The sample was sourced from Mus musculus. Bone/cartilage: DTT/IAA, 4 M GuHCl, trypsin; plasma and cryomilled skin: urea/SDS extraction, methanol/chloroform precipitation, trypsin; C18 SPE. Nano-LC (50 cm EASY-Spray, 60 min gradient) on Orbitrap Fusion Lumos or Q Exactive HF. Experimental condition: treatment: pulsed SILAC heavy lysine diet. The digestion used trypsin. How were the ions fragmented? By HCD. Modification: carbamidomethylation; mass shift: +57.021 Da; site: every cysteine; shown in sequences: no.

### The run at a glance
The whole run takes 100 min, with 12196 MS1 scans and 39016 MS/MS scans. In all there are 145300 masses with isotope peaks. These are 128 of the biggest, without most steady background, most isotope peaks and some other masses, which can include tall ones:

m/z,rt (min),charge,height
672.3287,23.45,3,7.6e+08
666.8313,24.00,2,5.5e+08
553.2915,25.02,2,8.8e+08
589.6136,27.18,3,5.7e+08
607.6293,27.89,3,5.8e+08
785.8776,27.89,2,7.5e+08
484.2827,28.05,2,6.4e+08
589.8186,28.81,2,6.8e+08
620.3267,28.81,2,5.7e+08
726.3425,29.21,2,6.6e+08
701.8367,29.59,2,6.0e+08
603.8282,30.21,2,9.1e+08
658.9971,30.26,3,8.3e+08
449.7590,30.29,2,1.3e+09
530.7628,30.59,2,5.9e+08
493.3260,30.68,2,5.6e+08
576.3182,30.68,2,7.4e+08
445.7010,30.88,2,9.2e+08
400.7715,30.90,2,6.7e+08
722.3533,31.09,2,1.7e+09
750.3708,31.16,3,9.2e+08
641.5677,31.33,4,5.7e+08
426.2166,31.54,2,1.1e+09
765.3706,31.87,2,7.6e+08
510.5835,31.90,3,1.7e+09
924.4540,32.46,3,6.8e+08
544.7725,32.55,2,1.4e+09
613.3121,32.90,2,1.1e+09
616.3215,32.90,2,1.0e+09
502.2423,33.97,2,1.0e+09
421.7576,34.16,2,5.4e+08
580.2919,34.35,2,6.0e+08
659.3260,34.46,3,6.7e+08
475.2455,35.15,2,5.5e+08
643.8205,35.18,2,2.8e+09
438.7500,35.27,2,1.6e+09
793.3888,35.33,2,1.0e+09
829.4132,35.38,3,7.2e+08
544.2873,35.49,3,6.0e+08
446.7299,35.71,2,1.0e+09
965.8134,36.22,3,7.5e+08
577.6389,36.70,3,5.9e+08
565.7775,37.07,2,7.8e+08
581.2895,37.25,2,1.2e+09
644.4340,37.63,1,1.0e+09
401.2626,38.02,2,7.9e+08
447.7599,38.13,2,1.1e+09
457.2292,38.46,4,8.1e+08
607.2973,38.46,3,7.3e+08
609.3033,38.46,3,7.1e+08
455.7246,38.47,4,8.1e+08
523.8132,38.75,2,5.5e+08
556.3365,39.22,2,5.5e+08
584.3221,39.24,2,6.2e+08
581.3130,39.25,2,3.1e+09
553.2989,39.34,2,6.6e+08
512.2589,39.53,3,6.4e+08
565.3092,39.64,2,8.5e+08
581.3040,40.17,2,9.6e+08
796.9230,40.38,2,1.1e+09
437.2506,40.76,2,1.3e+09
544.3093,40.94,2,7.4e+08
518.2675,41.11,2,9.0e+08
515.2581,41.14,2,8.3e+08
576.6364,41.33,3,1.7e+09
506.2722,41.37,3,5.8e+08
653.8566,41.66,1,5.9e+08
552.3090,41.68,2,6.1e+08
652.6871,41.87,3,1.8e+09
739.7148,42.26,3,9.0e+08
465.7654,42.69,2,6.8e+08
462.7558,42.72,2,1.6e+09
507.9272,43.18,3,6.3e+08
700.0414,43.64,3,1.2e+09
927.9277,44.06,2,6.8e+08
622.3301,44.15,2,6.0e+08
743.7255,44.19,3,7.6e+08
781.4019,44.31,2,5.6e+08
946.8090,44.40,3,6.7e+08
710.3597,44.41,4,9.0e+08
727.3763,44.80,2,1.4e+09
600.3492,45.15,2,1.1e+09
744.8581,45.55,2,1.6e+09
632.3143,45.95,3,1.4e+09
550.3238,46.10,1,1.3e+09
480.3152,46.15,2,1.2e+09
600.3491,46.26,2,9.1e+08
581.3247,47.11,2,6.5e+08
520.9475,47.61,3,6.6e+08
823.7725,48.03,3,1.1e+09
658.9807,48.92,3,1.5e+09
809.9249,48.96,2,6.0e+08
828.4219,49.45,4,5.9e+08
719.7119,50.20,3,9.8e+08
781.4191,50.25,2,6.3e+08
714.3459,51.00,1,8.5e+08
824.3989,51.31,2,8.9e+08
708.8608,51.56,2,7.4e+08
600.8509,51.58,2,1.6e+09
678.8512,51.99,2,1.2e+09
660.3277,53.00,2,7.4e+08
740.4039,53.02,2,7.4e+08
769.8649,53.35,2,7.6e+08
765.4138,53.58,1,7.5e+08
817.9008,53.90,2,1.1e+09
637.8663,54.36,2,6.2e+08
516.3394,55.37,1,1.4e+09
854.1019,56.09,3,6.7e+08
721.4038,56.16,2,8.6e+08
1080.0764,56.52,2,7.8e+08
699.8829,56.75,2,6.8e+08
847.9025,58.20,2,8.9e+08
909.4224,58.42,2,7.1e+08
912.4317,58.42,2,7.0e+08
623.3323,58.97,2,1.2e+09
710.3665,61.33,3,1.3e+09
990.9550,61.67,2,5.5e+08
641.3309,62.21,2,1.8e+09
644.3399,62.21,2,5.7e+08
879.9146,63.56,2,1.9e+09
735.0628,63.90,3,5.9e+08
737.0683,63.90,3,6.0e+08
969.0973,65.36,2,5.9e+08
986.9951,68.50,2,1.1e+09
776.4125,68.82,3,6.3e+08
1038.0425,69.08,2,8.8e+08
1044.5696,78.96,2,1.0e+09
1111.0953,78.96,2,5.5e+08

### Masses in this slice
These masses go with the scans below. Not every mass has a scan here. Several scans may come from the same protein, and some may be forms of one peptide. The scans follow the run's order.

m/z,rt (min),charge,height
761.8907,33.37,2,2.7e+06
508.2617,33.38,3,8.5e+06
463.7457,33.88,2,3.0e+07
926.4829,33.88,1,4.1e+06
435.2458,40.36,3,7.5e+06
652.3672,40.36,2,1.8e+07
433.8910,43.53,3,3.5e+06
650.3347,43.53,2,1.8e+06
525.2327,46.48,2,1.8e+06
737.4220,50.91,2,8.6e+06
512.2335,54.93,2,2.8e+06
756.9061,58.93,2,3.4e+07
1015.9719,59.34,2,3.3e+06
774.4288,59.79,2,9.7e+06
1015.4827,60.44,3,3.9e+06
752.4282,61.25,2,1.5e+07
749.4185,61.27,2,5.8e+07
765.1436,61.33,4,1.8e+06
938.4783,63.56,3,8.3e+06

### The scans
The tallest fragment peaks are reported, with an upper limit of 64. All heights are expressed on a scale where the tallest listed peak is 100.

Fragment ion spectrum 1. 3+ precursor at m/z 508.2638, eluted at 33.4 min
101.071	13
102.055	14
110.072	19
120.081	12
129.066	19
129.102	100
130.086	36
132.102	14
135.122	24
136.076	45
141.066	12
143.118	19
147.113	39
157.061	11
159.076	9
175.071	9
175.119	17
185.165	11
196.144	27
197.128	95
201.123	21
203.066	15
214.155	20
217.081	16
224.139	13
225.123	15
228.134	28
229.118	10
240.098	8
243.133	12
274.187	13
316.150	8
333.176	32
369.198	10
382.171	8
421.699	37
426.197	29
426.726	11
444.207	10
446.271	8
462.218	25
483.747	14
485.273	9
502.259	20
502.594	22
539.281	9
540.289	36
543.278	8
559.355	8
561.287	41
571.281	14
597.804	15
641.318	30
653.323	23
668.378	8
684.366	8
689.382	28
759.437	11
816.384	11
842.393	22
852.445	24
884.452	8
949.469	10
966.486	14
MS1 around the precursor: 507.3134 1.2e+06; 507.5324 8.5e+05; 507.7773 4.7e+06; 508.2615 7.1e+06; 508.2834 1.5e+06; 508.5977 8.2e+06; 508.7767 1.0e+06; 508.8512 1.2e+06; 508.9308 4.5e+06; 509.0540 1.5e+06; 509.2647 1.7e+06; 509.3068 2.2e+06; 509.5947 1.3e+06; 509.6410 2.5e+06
Annotation: 147.11 = y1, 333.18 = y3, 462.22 = y4, 561.29 = y5, 689.38 = y6, 852.45 = y7, 426.73 = y7 2+, 966.49 = y8, 483.75 = y8 2+, 540.29 = y9 2+, 597.80 = y10 2+, 641.32 = y11 2+, 444.21 = b4, 129.10 = y1-H2O, 130.09 = y1-NH3, 316.15 = y3-NH3, 543.28 = y5-H2O, 949.47 = y8-NH3, 224.14 = b2-H2O, 225.12 = b2-NH3, 426.20 = b4-H2O, 539.28 = b5-H2O, 653.32 = b6-H2O, 816.38 = b7-H2O, 101.07 = a1, 214.16 = a2, 502.26 = precursor-H2O 3+, 175.07 = internal-SD-CO, 201.12 = internal-LS, 203.07 = internal-SD, 228.13 = internal-LN, 229.12 = internal-DL, 102.06 = immonium E, 136.08 = immonium Y, 502.59 = precursor-H2O 3+ 13C
Best hit: QLSDLNYKVEGEK 99%
Source protein: Nebulin (Neb, A0A571BF58)

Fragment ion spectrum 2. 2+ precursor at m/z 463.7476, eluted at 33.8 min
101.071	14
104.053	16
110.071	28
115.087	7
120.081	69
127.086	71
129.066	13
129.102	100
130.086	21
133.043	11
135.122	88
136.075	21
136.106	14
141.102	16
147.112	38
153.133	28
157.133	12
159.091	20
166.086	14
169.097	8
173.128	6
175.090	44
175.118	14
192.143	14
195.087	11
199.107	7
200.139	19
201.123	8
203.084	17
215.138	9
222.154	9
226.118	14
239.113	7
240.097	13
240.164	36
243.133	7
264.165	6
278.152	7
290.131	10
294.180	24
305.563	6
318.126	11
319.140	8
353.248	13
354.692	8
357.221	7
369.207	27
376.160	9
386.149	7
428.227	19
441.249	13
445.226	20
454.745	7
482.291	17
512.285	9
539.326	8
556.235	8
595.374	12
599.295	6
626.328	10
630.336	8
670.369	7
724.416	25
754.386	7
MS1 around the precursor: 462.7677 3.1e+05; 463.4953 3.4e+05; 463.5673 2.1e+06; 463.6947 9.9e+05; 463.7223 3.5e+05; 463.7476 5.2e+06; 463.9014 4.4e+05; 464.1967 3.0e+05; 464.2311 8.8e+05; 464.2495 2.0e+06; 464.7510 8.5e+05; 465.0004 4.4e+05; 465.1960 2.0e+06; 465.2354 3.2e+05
Annotation: 153.13 = y1, 369.21 = y3, 482.29 = y4, 595.37 = y5, 724.42 = y6, 203.08 = b2, 135.12 = y1-H2O, 136.11 = y1-NH3, 264.17 = y2-H2O, 175.09 = a2, 454.75 = precursor-H2O 2+, 104.05 = immonium M
Best hit: AMEIISEK[Label:13C(6)] 90%
Source protein: Nebulin (Neb, A0A571BF58)

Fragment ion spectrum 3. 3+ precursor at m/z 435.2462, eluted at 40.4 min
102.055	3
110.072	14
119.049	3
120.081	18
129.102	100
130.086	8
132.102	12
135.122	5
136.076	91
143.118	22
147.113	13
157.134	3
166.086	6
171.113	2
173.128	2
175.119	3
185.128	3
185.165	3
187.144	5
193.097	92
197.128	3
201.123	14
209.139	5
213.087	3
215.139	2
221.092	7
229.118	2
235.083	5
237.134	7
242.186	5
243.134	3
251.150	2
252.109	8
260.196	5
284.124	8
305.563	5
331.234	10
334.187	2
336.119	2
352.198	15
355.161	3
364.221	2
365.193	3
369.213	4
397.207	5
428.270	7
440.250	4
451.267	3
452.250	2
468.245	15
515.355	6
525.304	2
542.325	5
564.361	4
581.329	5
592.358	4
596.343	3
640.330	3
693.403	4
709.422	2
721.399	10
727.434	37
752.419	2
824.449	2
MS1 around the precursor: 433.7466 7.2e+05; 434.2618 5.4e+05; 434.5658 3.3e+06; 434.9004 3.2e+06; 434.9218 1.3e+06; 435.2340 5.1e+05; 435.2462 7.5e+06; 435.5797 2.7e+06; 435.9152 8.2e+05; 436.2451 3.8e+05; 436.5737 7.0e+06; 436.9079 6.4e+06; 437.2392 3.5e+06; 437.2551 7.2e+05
Annotation: 147.11 = y1, 260.20 = y2, 331.23 = y3, 515.36 = y5, 727.43 = y7, 364.22 = y7 2+, 428.27 = y8 2+, 542.33 = y10 2+, 221.09 = b2, 336.12 = b3, 129.10 = y1-H2O, 130.09 = y1-NH3, 242.19 = y2-H2O, 709.42 = y7-H2O, 193.10 = a2, 157.13 = internal-AI-CO, 185.13 = internal-AI, 201.12 = internal-DL-CO, 213.09 = internal-PD, 229.12 = internal-DL, 284.12 = internal-PDA, 397.21 = internal-PDAI, 468.25 = internal-PDAIA, 581.33 = internal-PDAIAI, 136.08 = immonium Y
Best hit: GYDLKPDAIAIK 99%
Source protein: Nebulin (Neb, A0A571BF58)

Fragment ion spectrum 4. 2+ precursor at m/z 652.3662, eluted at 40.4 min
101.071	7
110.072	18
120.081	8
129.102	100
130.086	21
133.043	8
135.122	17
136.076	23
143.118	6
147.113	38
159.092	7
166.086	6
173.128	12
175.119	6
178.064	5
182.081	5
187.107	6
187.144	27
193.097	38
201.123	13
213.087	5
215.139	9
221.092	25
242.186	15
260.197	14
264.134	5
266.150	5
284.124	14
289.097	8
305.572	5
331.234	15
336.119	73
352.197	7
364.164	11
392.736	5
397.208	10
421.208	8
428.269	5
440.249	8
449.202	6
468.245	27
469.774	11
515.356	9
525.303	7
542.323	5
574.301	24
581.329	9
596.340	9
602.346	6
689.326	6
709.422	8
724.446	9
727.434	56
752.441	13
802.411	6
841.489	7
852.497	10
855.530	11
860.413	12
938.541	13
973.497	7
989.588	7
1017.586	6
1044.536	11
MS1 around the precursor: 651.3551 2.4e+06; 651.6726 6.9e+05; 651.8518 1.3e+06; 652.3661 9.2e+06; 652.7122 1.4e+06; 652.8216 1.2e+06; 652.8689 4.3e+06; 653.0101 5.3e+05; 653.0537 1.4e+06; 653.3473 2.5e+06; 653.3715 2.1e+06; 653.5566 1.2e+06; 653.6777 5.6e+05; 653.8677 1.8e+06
Same neutral mass as scan 3, at another charge and at about the same time. Shared peaks include that scan's b3, y1, y2, y3, y5, y7, y8 2+ and y10 2+.
Annotation: 147.11 = y1, 260.20 = y2, 331.23 = y3, 515.36 = y5, 727.43 = y7, 855.53 = y8, 428.27 = y8 2+, 542.32 = y10 2+, 221.09 = b2, 336.12 = b3, 449.20 = b4, 860.41 = b8, 973.50 = b9, 1044.54 = b10, 129.10 = y1-H2O, 130.09 = y1-NH3, 242.19 = y2-H2O, 709.42 = y7-H2O, 193.10 = a2, 421.21 = a4, 213.09 = internal-PD, 284.12 = internal-PDA, 397.21 = internal-PDAI, 468.25 = internal-PDAIA, 581.33 = internal-PDAIAI, 136.08 = immonium Y
Best hit: GYDLKPDAIAIK 99%
Source protein: Nebulin (Neb, A0A571BF58)

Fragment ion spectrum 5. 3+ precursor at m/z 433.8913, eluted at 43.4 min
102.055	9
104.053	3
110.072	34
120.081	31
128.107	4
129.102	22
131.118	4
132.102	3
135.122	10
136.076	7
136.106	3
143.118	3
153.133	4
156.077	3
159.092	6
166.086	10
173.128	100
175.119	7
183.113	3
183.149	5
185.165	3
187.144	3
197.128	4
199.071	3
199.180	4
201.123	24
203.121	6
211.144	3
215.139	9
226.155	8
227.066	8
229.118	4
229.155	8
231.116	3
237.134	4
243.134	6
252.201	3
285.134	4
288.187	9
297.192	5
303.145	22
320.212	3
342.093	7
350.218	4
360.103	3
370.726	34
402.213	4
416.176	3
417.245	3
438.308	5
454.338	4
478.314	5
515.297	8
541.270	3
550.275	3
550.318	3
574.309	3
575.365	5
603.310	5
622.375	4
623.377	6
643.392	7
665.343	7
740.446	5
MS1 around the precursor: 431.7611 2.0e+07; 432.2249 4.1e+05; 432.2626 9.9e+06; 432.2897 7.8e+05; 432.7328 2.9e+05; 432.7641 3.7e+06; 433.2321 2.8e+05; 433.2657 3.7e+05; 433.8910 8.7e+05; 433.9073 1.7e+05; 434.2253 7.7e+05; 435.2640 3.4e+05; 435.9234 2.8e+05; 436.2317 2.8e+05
Annotation: 166.09 = y1, 303.15 = y2, 402.21 = y3, 515.30 = y4, 643.39 = y5, 740.45 = y6, 370.73 = y6 2+, 550.28 = y9 2+, 201.12 = b2, 285.13 = y2-H2O, 541.27 = y9-H2O 2+, 183.11 = b2-H2O, 173.13 = a2, 215.14 = internal-LE-CO, 226.16 = internal-PK, 237.13 = internal-VH, 243.13 = internal-LE, 342.09 = internal-EDD-H2O, 350.22 = internal-LVH, 360.10 = internal-EDD, 438.31 = internal-PKLV, 478.31 = internal-KLVH, 575.37 = internal-PKLVH, 102.06 = immonium E, 110.07 = immonium H, 120.08 = immonium F
Best hit: SLEDDPKLVHF 99%
Source protein: Nebulin (Neb, A0A571BF58)

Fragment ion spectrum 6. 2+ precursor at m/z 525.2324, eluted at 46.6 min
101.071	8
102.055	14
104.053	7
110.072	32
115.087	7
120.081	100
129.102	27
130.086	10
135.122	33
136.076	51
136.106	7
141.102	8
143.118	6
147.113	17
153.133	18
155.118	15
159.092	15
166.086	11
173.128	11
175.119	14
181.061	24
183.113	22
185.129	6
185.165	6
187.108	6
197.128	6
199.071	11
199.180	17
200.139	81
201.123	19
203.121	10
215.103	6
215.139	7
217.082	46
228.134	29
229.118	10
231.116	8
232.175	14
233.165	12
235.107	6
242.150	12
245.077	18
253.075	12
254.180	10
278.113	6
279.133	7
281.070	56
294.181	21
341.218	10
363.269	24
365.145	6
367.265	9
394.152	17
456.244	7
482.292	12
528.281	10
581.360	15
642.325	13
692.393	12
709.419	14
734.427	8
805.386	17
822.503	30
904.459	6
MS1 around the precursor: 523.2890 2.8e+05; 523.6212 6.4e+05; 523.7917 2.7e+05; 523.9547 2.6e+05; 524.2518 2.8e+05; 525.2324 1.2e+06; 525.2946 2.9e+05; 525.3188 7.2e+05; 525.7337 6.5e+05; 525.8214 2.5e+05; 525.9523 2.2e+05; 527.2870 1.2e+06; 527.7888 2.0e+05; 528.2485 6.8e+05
Annotation: 147.11 = y1, 294.18 = y2, 528.28 = y4, 642.33 = y5, 805.39 = y6, 245.08 = b2, 129.10 = y1-H2O, 130.09 = y1-NH3, 217.08 = a2, 365.15 = internal-YNS, 102.06 = immonium E, 120.08 = immonium F, 136.08 = immonium Y
Best hit: DEYNSFFK 98%
Source protein: Nebulin (Neb, A0A571BF58)

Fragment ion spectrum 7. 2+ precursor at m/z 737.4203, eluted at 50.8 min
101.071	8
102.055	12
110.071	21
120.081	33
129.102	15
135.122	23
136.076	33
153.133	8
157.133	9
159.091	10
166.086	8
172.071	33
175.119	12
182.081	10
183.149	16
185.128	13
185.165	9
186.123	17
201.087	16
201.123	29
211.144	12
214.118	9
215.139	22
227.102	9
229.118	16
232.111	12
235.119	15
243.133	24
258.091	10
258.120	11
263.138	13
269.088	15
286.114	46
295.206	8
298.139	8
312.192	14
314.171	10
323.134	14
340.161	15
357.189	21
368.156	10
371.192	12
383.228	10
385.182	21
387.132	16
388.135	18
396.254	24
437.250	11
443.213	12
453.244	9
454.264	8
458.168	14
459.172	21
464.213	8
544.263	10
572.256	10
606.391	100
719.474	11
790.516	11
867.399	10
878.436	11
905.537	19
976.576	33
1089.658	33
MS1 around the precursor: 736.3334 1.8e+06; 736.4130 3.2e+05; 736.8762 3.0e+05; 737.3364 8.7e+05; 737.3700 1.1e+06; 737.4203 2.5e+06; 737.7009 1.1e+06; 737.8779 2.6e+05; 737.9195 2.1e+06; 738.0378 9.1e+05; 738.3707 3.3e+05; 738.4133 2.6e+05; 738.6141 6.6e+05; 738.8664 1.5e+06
Annotation: 153.13 = y1, 295.21 = y3, 396.25 = y4, 606.39 = y6, 719.47 = y7, 790.52 = y8, 905.54 = y9, 976.58 = y10, 1089.66 = y11, 172.07 = b2, 286.11 = b3, 385.18 = b4, 135.12 = y1-H2O, 269.09 = b3-NH3, 368.16 = b4-NH3, 258.12 = a3, 357.19 = a4, 312.19 = internal-PIT, 371.19 = internal-LADA, 383.23 = internal-PITA, 454.26 = internal-PITAA
Best hit: GNNVLADAIPITAAK[Label:13C(6)] 99%
Source protein: Nebulin (Neb, A0A571BF58)

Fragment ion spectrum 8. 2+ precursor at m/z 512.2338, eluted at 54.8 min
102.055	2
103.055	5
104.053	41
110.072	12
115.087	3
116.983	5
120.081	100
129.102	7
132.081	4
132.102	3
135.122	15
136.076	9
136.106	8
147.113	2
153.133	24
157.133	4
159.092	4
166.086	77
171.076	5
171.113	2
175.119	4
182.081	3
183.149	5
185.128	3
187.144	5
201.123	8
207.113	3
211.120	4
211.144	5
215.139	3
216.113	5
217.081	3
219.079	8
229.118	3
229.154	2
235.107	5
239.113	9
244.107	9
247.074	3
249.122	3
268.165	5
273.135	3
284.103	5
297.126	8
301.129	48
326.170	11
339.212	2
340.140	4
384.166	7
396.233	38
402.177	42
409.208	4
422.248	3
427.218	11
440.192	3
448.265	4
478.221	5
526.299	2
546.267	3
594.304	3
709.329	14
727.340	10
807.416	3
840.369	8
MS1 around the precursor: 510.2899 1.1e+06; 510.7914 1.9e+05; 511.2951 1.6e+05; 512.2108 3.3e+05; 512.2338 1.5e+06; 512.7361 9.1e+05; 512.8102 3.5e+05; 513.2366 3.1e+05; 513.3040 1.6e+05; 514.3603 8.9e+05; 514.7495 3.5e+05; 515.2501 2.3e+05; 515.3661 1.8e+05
Annotation: 166.09 = y1, 297.13 = y2, 301.13 = b2, 402.18 = b3, 727.34 = b6, 384.17 = b3-H2O, 594.30 = b5-H2O, 709.33 = b6-H2O, 840.37 = b7-H2O, 273.14 = a2, 183.15 = internal-PL-CO, 201.12 = internal-LD-CO, 211.12 = internal-HT-CO, 211.14 = internal-PL, 219.08 = internal-DM-CO, 229.12 = internal-LD, 239.11 = internal-HT, 247.07 = internal-DM, 326.17 = internal-PLD, 427.22 = internal-TPLD, 104.05 = immonium M, 110.07 = immonium H, 120.08 = immonium F, 136.08 = immonium Y
Best hit: YHTPLDMF 90%
Source protein: Nebulin (Neb, A0A571BF58)

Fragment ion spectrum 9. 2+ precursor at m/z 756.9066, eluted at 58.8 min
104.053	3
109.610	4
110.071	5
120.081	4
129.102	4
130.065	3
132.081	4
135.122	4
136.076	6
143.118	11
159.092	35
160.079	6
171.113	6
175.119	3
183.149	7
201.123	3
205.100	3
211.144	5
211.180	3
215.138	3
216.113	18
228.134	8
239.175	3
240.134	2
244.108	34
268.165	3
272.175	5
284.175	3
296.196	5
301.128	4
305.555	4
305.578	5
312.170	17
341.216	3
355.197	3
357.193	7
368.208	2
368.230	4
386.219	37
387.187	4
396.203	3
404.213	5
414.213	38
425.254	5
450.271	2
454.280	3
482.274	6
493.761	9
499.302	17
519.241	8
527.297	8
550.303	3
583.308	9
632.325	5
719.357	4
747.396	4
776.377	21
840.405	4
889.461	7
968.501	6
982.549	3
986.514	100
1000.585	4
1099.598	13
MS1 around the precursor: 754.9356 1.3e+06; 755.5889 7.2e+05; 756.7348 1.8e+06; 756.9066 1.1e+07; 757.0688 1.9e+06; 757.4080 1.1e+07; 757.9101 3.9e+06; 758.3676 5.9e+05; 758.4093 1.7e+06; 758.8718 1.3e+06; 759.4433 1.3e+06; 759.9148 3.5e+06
Annotation: 404.21 = y3, 519.24 = y4, 632.33 = y5, 719.36 = y6, 776.38 = y7, 889.46 = y8, 986.51 = y9, 493.76 = y9 2+, 1099.60 = y10, 550.30 = y10 2+, 171.11 = b2, 228.13 = b3, 414.21 = b4, 527.30 = b5, 129.10 = y1-H2O, 387.19 = y3-NH3, 968.50 = y9-H2O, 396.20 = b4-H2O, 143.12 = a2, 386.22 = a4, 499.30 = a5, 183.15 = internal-IP-CO, 201.12 = internal-SL, 211.14 = internal-IP, 216.11 = internal-GW-CO, 244.11 = internal-GW, 268.17 = internal-PIG, 355.20 = internal-PIGS, 357.19 = internal-IGW, 583.31 = internal-PIGSLD, 159.09 = immonium W
Best hit: GIGWIPIGSLDQEK 99%
Source protein: Nebulin (Neb, A0A571BF58)

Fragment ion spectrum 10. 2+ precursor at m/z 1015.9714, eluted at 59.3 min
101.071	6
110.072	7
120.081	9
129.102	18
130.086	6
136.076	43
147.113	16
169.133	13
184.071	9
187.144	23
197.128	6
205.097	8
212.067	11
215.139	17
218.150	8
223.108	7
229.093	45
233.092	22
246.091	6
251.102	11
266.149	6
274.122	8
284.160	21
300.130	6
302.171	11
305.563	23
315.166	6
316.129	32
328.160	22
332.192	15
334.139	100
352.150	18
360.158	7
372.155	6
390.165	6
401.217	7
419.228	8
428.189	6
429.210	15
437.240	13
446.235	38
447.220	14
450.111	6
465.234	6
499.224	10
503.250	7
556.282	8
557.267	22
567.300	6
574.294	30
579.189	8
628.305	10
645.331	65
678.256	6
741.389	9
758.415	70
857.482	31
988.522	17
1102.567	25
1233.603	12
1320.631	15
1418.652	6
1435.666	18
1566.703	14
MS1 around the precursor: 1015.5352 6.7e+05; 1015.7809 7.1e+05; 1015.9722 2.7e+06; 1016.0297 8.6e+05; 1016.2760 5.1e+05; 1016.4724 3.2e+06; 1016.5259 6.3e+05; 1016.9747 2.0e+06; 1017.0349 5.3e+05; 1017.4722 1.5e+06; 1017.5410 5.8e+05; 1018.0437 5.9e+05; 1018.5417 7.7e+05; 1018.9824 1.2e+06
Annotation: 147.11 = y1, 218.15 = y2, 332.19 = y3, 446.24 = y4, 574.29 = y5, 645.33 = y6, 758.42 = y7, 857.48 = y8, 988.52 = y9, 1102.57 = y10, 1233.60 = y11, 1320.63 = y12, 1435.67 = y13, 1566.70 = y14, 251.10 = b2, 352.15 = b3, 465.23 = b4, 129.10 = y1-H2O, 130.09 = y1-NH3, 315.17 = y3-NH3, 429.21 = y4-NH3, 557.27 = y5-NH3, 628.31 = y6-NH3, 741.39 = y7-NH3, 233.09 = b2-H2O, 334.14 = b3-H2O, 447.22 = b4-H2O, 223.11 = a2, 437.24 = a4, 187.14 = internal-TL-CO, 197.13 = internal-TL-H2O, 215.14 = internal-TL, 229.09 = internal-NN, 246.09 = internal-MN, 284.16 = internal-STL-H2O, 300.13 = internal-NNA, 302.17 = internal-STL, 360.16 = internal-LMD, 428.19 = internal-AQNN, 101.07 = immonium Q, 136.08 = immonium Y
Best hit: YSTLMDSMNMVLAQNNAK 99%
Source protein: Nebulin (Neb, A0A571BF58)

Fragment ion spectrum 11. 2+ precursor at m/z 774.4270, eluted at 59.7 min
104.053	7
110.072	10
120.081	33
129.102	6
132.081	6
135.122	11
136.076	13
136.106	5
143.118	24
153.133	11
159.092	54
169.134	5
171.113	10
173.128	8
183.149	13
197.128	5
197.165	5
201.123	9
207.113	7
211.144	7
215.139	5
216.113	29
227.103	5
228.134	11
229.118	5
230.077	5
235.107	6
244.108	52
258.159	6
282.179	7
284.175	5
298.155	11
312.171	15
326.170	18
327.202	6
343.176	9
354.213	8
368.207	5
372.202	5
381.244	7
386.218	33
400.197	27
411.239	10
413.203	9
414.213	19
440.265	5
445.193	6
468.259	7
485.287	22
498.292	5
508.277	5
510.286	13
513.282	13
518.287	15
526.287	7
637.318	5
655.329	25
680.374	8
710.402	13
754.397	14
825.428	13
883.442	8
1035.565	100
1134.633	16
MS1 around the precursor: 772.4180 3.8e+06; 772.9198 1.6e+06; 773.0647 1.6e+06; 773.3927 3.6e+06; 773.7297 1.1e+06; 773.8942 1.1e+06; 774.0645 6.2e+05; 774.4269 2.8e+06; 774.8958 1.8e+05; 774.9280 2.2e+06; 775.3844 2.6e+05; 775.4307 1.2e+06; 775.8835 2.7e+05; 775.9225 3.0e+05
Annotation: 153.13 = y1, 381.24 = y3, 510.29 = y4, 710.40 = y6, 825.43 = y7, 1035.57 = y9, 518.29 = y9 2+, 1134.63 = y10, 171.11 = b2, 228.13 = b3, 414.21 = b4, 513.28 = b5, 135.12 = y1-H2O, 136.11 = y1-NH3, 143.12 = a2, 386.22 = a4, 485.29 = a5, 326.17 = internal-PID, 343.18 = internal-GWV, 413.20 = internal-PIDS, 445.19 = internal-DSLE, 526.29 = internal-PIDSL, 655.33 = internal-PIDSLE, 159.09 = immonium W
Best hit: GIGWVPIDSLEVEK[Label:13C(6)] 99%
Source protein: Nebulin (Neb, A0A571BF58)

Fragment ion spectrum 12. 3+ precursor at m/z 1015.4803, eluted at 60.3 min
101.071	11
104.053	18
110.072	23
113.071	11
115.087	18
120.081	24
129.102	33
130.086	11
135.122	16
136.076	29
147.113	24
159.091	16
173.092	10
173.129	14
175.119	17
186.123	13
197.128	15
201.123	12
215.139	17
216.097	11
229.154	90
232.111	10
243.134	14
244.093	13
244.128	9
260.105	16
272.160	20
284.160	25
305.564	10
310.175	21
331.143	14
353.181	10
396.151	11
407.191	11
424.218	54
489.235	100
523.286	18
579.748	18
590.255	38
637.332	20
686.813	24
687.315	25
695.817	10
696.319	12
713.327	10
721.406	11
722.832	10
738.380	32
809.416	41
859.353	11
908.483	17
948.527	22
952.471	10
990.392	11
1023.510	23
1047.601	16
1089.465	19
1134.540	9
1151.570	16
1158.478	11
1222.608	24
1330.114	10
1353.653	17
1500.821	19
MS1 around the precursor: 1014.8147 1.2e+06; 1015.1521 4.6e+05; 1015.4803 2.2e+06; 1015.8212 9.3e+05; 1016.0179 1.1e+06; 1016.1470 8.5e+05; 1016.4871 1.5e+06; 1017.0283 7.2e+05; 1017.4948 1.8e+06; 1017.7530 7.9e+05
Annotation: 147.11 = y1, 310.18 = y2, 424.22 = y3, 523.29 = y4, 637.33 = y5, 738.38 = y6, 809.42 = y7, 908.48 = y8, 1023.51 = y9, 1151.57 = y10, 1222.61 = y11, 1353.65 = y12, 590.26 = b5, 687.32 = b6, 859.35 = b8, 990.39 = b9, 1089.47 = b10, 695.82 = b13 2+, 129.10 = y1-H2O, 130.09 = y1-NH3, 407.19 = y3-NH3, 1134.54 = y10-NH3, 1158.48 = b11-H2O, 579.75 = b11-H2O 2+, 686.81 = b13-H2O 2+, 173.09 = internal-TA, 173.13 = internal-SI-CO, 197.13 = internal-IT-H2O, 201.12 = internal-SI, 215.14 = internal-IT, 216.10 = internal-TN, 244.09 = internal-QD, 244.13 = internal-TAA, 272.16 = internal-VAT, 331.14 = internal-MAQ, 101.07 = immonium Q, 104.05 = immonium M, 110.07 = immonium H, 136.08 = immonium Y, 696.32 = b13 2+ 13C
Best hit: TSYHTPGDMVSITAARMAQDVATNVNYK selected as M+3 85%
Source protein: Nebulin (Neb, A0A571BF58)

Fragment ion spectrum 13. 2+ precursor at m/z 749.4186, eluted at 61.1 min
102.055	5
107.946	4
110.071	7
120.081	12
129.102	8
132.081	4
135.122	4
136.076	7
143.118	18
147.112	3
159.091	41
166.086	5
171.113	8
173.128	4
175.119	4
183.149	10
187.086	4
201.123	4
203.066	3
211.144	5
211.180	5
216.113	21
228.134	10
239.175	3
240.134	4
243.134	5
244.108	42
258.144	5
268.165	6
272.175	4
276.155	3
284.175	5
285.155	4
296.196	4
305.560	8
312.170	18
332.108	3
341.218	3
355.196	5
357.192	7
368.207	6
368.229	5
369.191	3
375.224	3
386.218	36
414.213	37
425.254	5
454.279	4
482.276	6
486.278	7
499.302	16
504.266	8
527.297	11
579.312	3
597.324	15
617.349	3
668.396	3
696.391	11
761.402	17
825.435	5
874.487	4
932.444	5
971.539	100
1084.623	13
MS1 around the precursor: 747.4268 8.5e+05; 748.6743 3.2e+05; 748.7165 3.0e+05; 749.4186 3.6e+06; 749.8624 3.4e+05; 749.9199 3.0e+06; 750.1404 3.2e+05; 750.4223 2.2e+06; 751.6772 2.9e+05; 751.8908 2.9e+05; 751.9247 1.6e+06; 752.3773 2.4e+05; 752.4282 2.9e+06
Annotation: 147.11 = y1, 276.16 = y2, 375.22 = y3, 504.27 = y4, 617.35 = y5, 761.40 = y7, 874.49 = y8, 971.54 = y9, 486.28 = y9 2+, 1084.62 = y10, 171.11 = b2, 228.13 = b3, 414.21 = b4, 527.30 = b5, 129.10 = y1-H2O, 258.14 = y2-H2O, 143.12 = a2, 386.22 = a4, 499.30 = a5, 173.13 = internal-SL-CO, 183.15 = internal-IP-CO, 201.12 = internal-SL, 211.14 = internal-IP, 216.11 = internal-GW-CO, 243.13 = internal-LE, 244.11 = internal-GW, 268.17 = internal-PIG, 355.20 = internal-PIGS, 357.19 = internal-IGW, 597.32 = internal-PIGSLE, 102.06 = immonium E, 159.09 = immonium W
Best hit: GIGWIPIGSLEVEK 99%
Source protein: Nebulin (Neb, A0A571BF58)

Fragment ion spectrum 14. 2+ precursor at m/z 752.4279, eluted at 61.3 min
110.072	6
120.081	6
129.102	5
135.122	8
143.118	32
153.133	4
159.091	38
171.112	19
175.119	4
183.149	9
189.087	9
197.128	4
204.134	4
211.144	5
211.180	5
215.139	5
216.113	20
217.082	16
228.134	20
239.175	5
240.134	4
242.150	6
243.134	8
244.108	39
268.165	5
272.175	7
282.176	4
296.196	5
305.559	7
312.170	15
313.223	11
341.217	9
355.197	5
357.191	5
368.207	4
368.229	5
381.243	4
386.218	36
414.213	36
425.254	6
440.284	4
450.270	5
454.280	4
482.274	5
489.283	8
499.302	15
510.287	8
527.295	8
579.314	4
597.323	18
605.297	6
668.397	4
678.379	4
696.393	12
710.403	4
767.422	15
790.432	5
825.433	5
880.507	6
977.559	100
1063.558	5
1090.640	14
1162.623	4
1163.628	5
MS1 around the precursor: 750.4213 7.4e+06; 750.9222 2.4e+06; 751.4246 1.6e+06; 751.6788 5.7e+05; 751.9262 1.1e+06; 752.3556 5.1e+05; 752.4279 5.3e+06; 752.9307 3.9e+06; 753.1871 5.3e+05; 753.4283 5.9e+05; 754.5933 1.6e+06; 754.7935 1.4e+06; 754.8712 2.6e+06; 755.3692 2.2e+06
Compared with scan 13, the neutral mass is about 6.02 Da heavier. Shared peaks include scan 13's b2, b3, b4 and b5. Shifted by that mass: that scan's y1 to 153.13, y2 to 282.18, y3 to 381.24, y4 to 510.29, y7 to 767.42.
Annotation: 153.13 = y1, 282.18 = y2, 381.24 = y3, 510.29 = y4, 710.40 = y6, 767.42 = y7, 880.51 = y8, 977.56 = y9, 489.28 = y9 2+, 1090.64 = y10, 171.11 = b2, 228.13 = b3, 414.21 = b4, 527.30 = b5, 135.12 = y1-H2O, 143.12 = a2, 386.22 = a4, 499.30 = a5, 183.15 = internal-IP-CO, 211.14 = internal-IP, 215.14 = internal-LE-CO, 216.11 = internal-GW-CO, 243.13 = internal-LE, 244.11 = internal-GW, 268.17 = internal-PIG, 355.20 = internal-PIGS, 357.19 = internal-IGW, 597.32 = internal-PIGSLE, 159.09 = immonium W
Best hit: GIGWIPIGSLEVEK[Label:13C(6)] 98%
Source protein: Nebulin (Neb, A0A571BF58)

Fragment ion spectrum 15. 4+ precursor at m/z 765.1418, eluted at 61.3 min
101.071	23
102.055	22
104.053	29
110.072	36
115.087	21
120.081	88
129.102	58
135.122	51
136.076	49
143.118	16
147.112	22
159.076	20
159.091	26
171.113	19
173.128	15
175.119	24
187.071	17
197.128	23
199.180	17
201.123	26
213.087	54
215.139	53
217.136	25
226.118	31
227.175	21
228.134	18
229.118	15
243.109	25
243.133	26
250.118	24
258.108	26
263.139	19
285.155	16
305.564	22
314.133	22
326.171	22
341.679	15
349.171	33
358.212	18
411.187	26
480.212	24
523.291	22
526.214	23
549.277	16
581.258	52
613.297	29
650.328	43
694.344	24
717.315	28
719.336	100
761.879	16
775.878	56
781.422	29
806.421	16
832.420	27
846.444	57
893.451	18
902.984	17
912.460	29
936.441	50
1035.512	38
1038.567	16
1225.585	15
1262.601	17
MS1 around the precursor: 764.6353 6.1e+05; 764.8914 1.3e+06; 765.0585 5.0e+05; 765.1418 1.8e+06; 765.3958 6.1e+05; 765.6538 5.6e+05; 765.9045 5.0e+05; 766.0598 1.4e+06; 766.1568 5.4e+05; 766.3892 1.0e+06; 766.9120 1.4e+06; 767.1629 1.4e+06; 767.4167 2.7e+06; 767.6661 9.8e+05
Annotation: 147.11 = y1, 349.17 = y3, 480.21 = y4, 581.26 = y5, 694.34 = y6, 341.68 = b6 2+, 781.42 = b7, 912.46 = b8, 1225.59 = b11, 613.30 = b11 2+, 719.34 = b13 2+, 775.88 = b14 2+, 832.42 = b15 2+, 129.10 = y1-H2O, 1262.60 = y11-NH3, 226.12 = b2-H2O, 314.13 = internal-PDT, 326.17 = internal-PDI, 411.19 = internal-PDTP, 526.21 = internal-PDTPD, 101.07 = immonium Q, 104.05 = immonium M, 110.07 = immonium H
Best hit: DKTSIHVMPDTPDILLSRVN[Deamidated]QITMSDK selected as M+2 60%; DKTSIHVMPDTPDILLSRVNQ[Deamidated]ITMSDK selected as M+2 15%; DKTSIHVMPDTPDILLSRVNQITMSDK selected as M+3 15%
The 1 Da shift has two readings: isotope or deamidation.
Source protein: Nebulin (Neb, A0A571BF58)

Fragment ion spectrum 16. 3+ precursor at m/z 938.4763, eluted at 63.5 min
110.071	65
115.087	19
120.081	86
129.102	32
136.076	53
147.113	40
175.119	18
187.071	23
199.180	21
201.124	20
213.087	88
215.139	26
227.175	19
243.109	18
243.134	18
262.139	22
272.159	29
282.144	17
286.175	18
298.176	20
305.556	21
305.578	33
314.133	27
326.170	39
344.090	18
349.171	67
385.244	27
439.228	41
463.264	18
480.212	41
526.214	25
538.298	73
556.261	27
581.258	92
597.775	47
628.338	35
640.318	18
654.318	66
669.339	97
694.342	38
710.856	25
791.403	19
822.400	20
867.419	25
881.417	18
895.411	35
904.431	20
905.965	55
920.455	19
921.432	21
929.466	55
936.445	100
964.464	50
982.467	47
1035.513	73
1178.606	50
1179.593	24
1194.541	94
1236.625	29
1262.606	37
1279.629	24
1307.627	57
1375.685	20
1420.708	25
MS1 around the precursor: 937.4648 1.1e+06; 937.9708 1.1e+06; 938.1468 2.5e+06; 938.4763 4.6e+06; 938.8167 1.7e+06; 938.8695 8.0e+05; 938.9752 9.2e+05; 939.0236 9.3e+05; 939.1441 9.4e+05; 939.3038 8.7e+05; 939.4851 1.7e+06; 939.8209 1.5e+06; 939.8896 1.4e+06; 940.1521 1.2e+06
Annotation: 147.11 = y1, 262.14 = y2, 349.17 = y3, 480.21 = y4, 581.26 = y5, 694.34 = y6, 822.40 = y7, 1279.63 = y11, 640.32 = y11 2+, 439.23 = b4, 538.30 = b5, 669.34 = b6, 881.42 = b8, 982.47 = b9, 1194.54 = b11, 597.78 = b11 2+, 1307.63 = b12, 654.32 = b12 2+, 1420.71 = b13, 710.86 = b13 2+, 129.10 = y1-H2O, 1262.61 = y11-NH3, 1375.69 = y12-NH3, 1178.61 = y21-H2O 2+, 326.17 = b6-H2O 2+, 199.18 = internal-IL-CO, 201.12 = internal-SI, 213.09 = internal-PD, 215.14 = internal-IT, 227.18 = internal-IL, 314.13 = internal-PDT, 526.21 = internal-PDTPD, 110.07 = immonium H
Best hit: TSIHVMPDTPDILLSRVN[Deamidated]QITMSDK selected as M+1 85%
Source protein: Nebulin (Neb, A0A571BF58)

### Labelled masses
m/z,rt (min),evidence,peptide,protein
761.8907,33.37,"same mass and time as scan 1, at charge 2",QLSDLNYKVEGEK,Neb
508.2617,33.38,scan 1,QLSDLNYKVEGEK,Neb
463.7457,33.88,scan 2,AMEIISEK[Label:13C(6)],Neb
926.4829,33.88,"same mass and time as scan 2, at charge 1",AMEIISEK[Label:13C(6)],Neb
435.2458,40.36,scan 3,GYDLKPDAIAIK,Neb
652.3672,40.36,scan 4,GYDLKPDAIAIK,Neb
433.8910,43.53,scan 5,SLEDDPKLVHF,Neb
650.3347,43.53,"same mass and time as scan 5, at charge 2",SLEDDPKLVHF,Neb
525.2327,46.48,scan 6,DEYNSFFK,Neb
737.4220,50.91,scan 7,GNNVLADAIPITAAK[Label:13C(6)],Neb
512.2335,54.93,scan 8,YHTPLDMF,Neb
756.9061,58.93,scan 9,GIGWIPIGSLDQEK,Neb
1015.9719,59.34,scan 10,YSTLMDSMNMVLAQNNAK,Neb
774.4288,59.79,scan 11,GIGWVPIDSLEVEK[Label:13C(6)],Neb
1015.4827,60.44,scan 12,TSYHTPGDMVSITAARMAQDVATNVNYK selected as M+3,Neb
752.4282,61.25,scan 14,GIGWIPIGSLEVEK[Label:13C(6)],Neb
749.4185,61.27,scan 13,GIGWIPIGSLEVEK,Neb
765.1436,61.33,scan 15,DKTSIHVMPDTPDILLSRVN[Deamidated]QITMSDK selected as M+2 (uncertain),Neb
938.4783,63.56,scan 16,TSIHVMPDTPDILLSRVN[Deamidated]QITMSDK selected as M+1,Neb

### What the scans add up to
- Scans 1, 2, 3, 4, 5, 6, 7, 8, 9, 10, 11, 12, 13, 14, 15 and 16: 14 peptides of Nebulin (Neb, A0A571BF58). These scans cover residues 1197-1210, 1302-1316, 1374-1401, 1433-1454, 1494-1506, 1620-1627, 1685-1698, 1751-1777, 1790-1801, 1831-1841, 1946-1953 and 1964-1981 of its 7523 residues.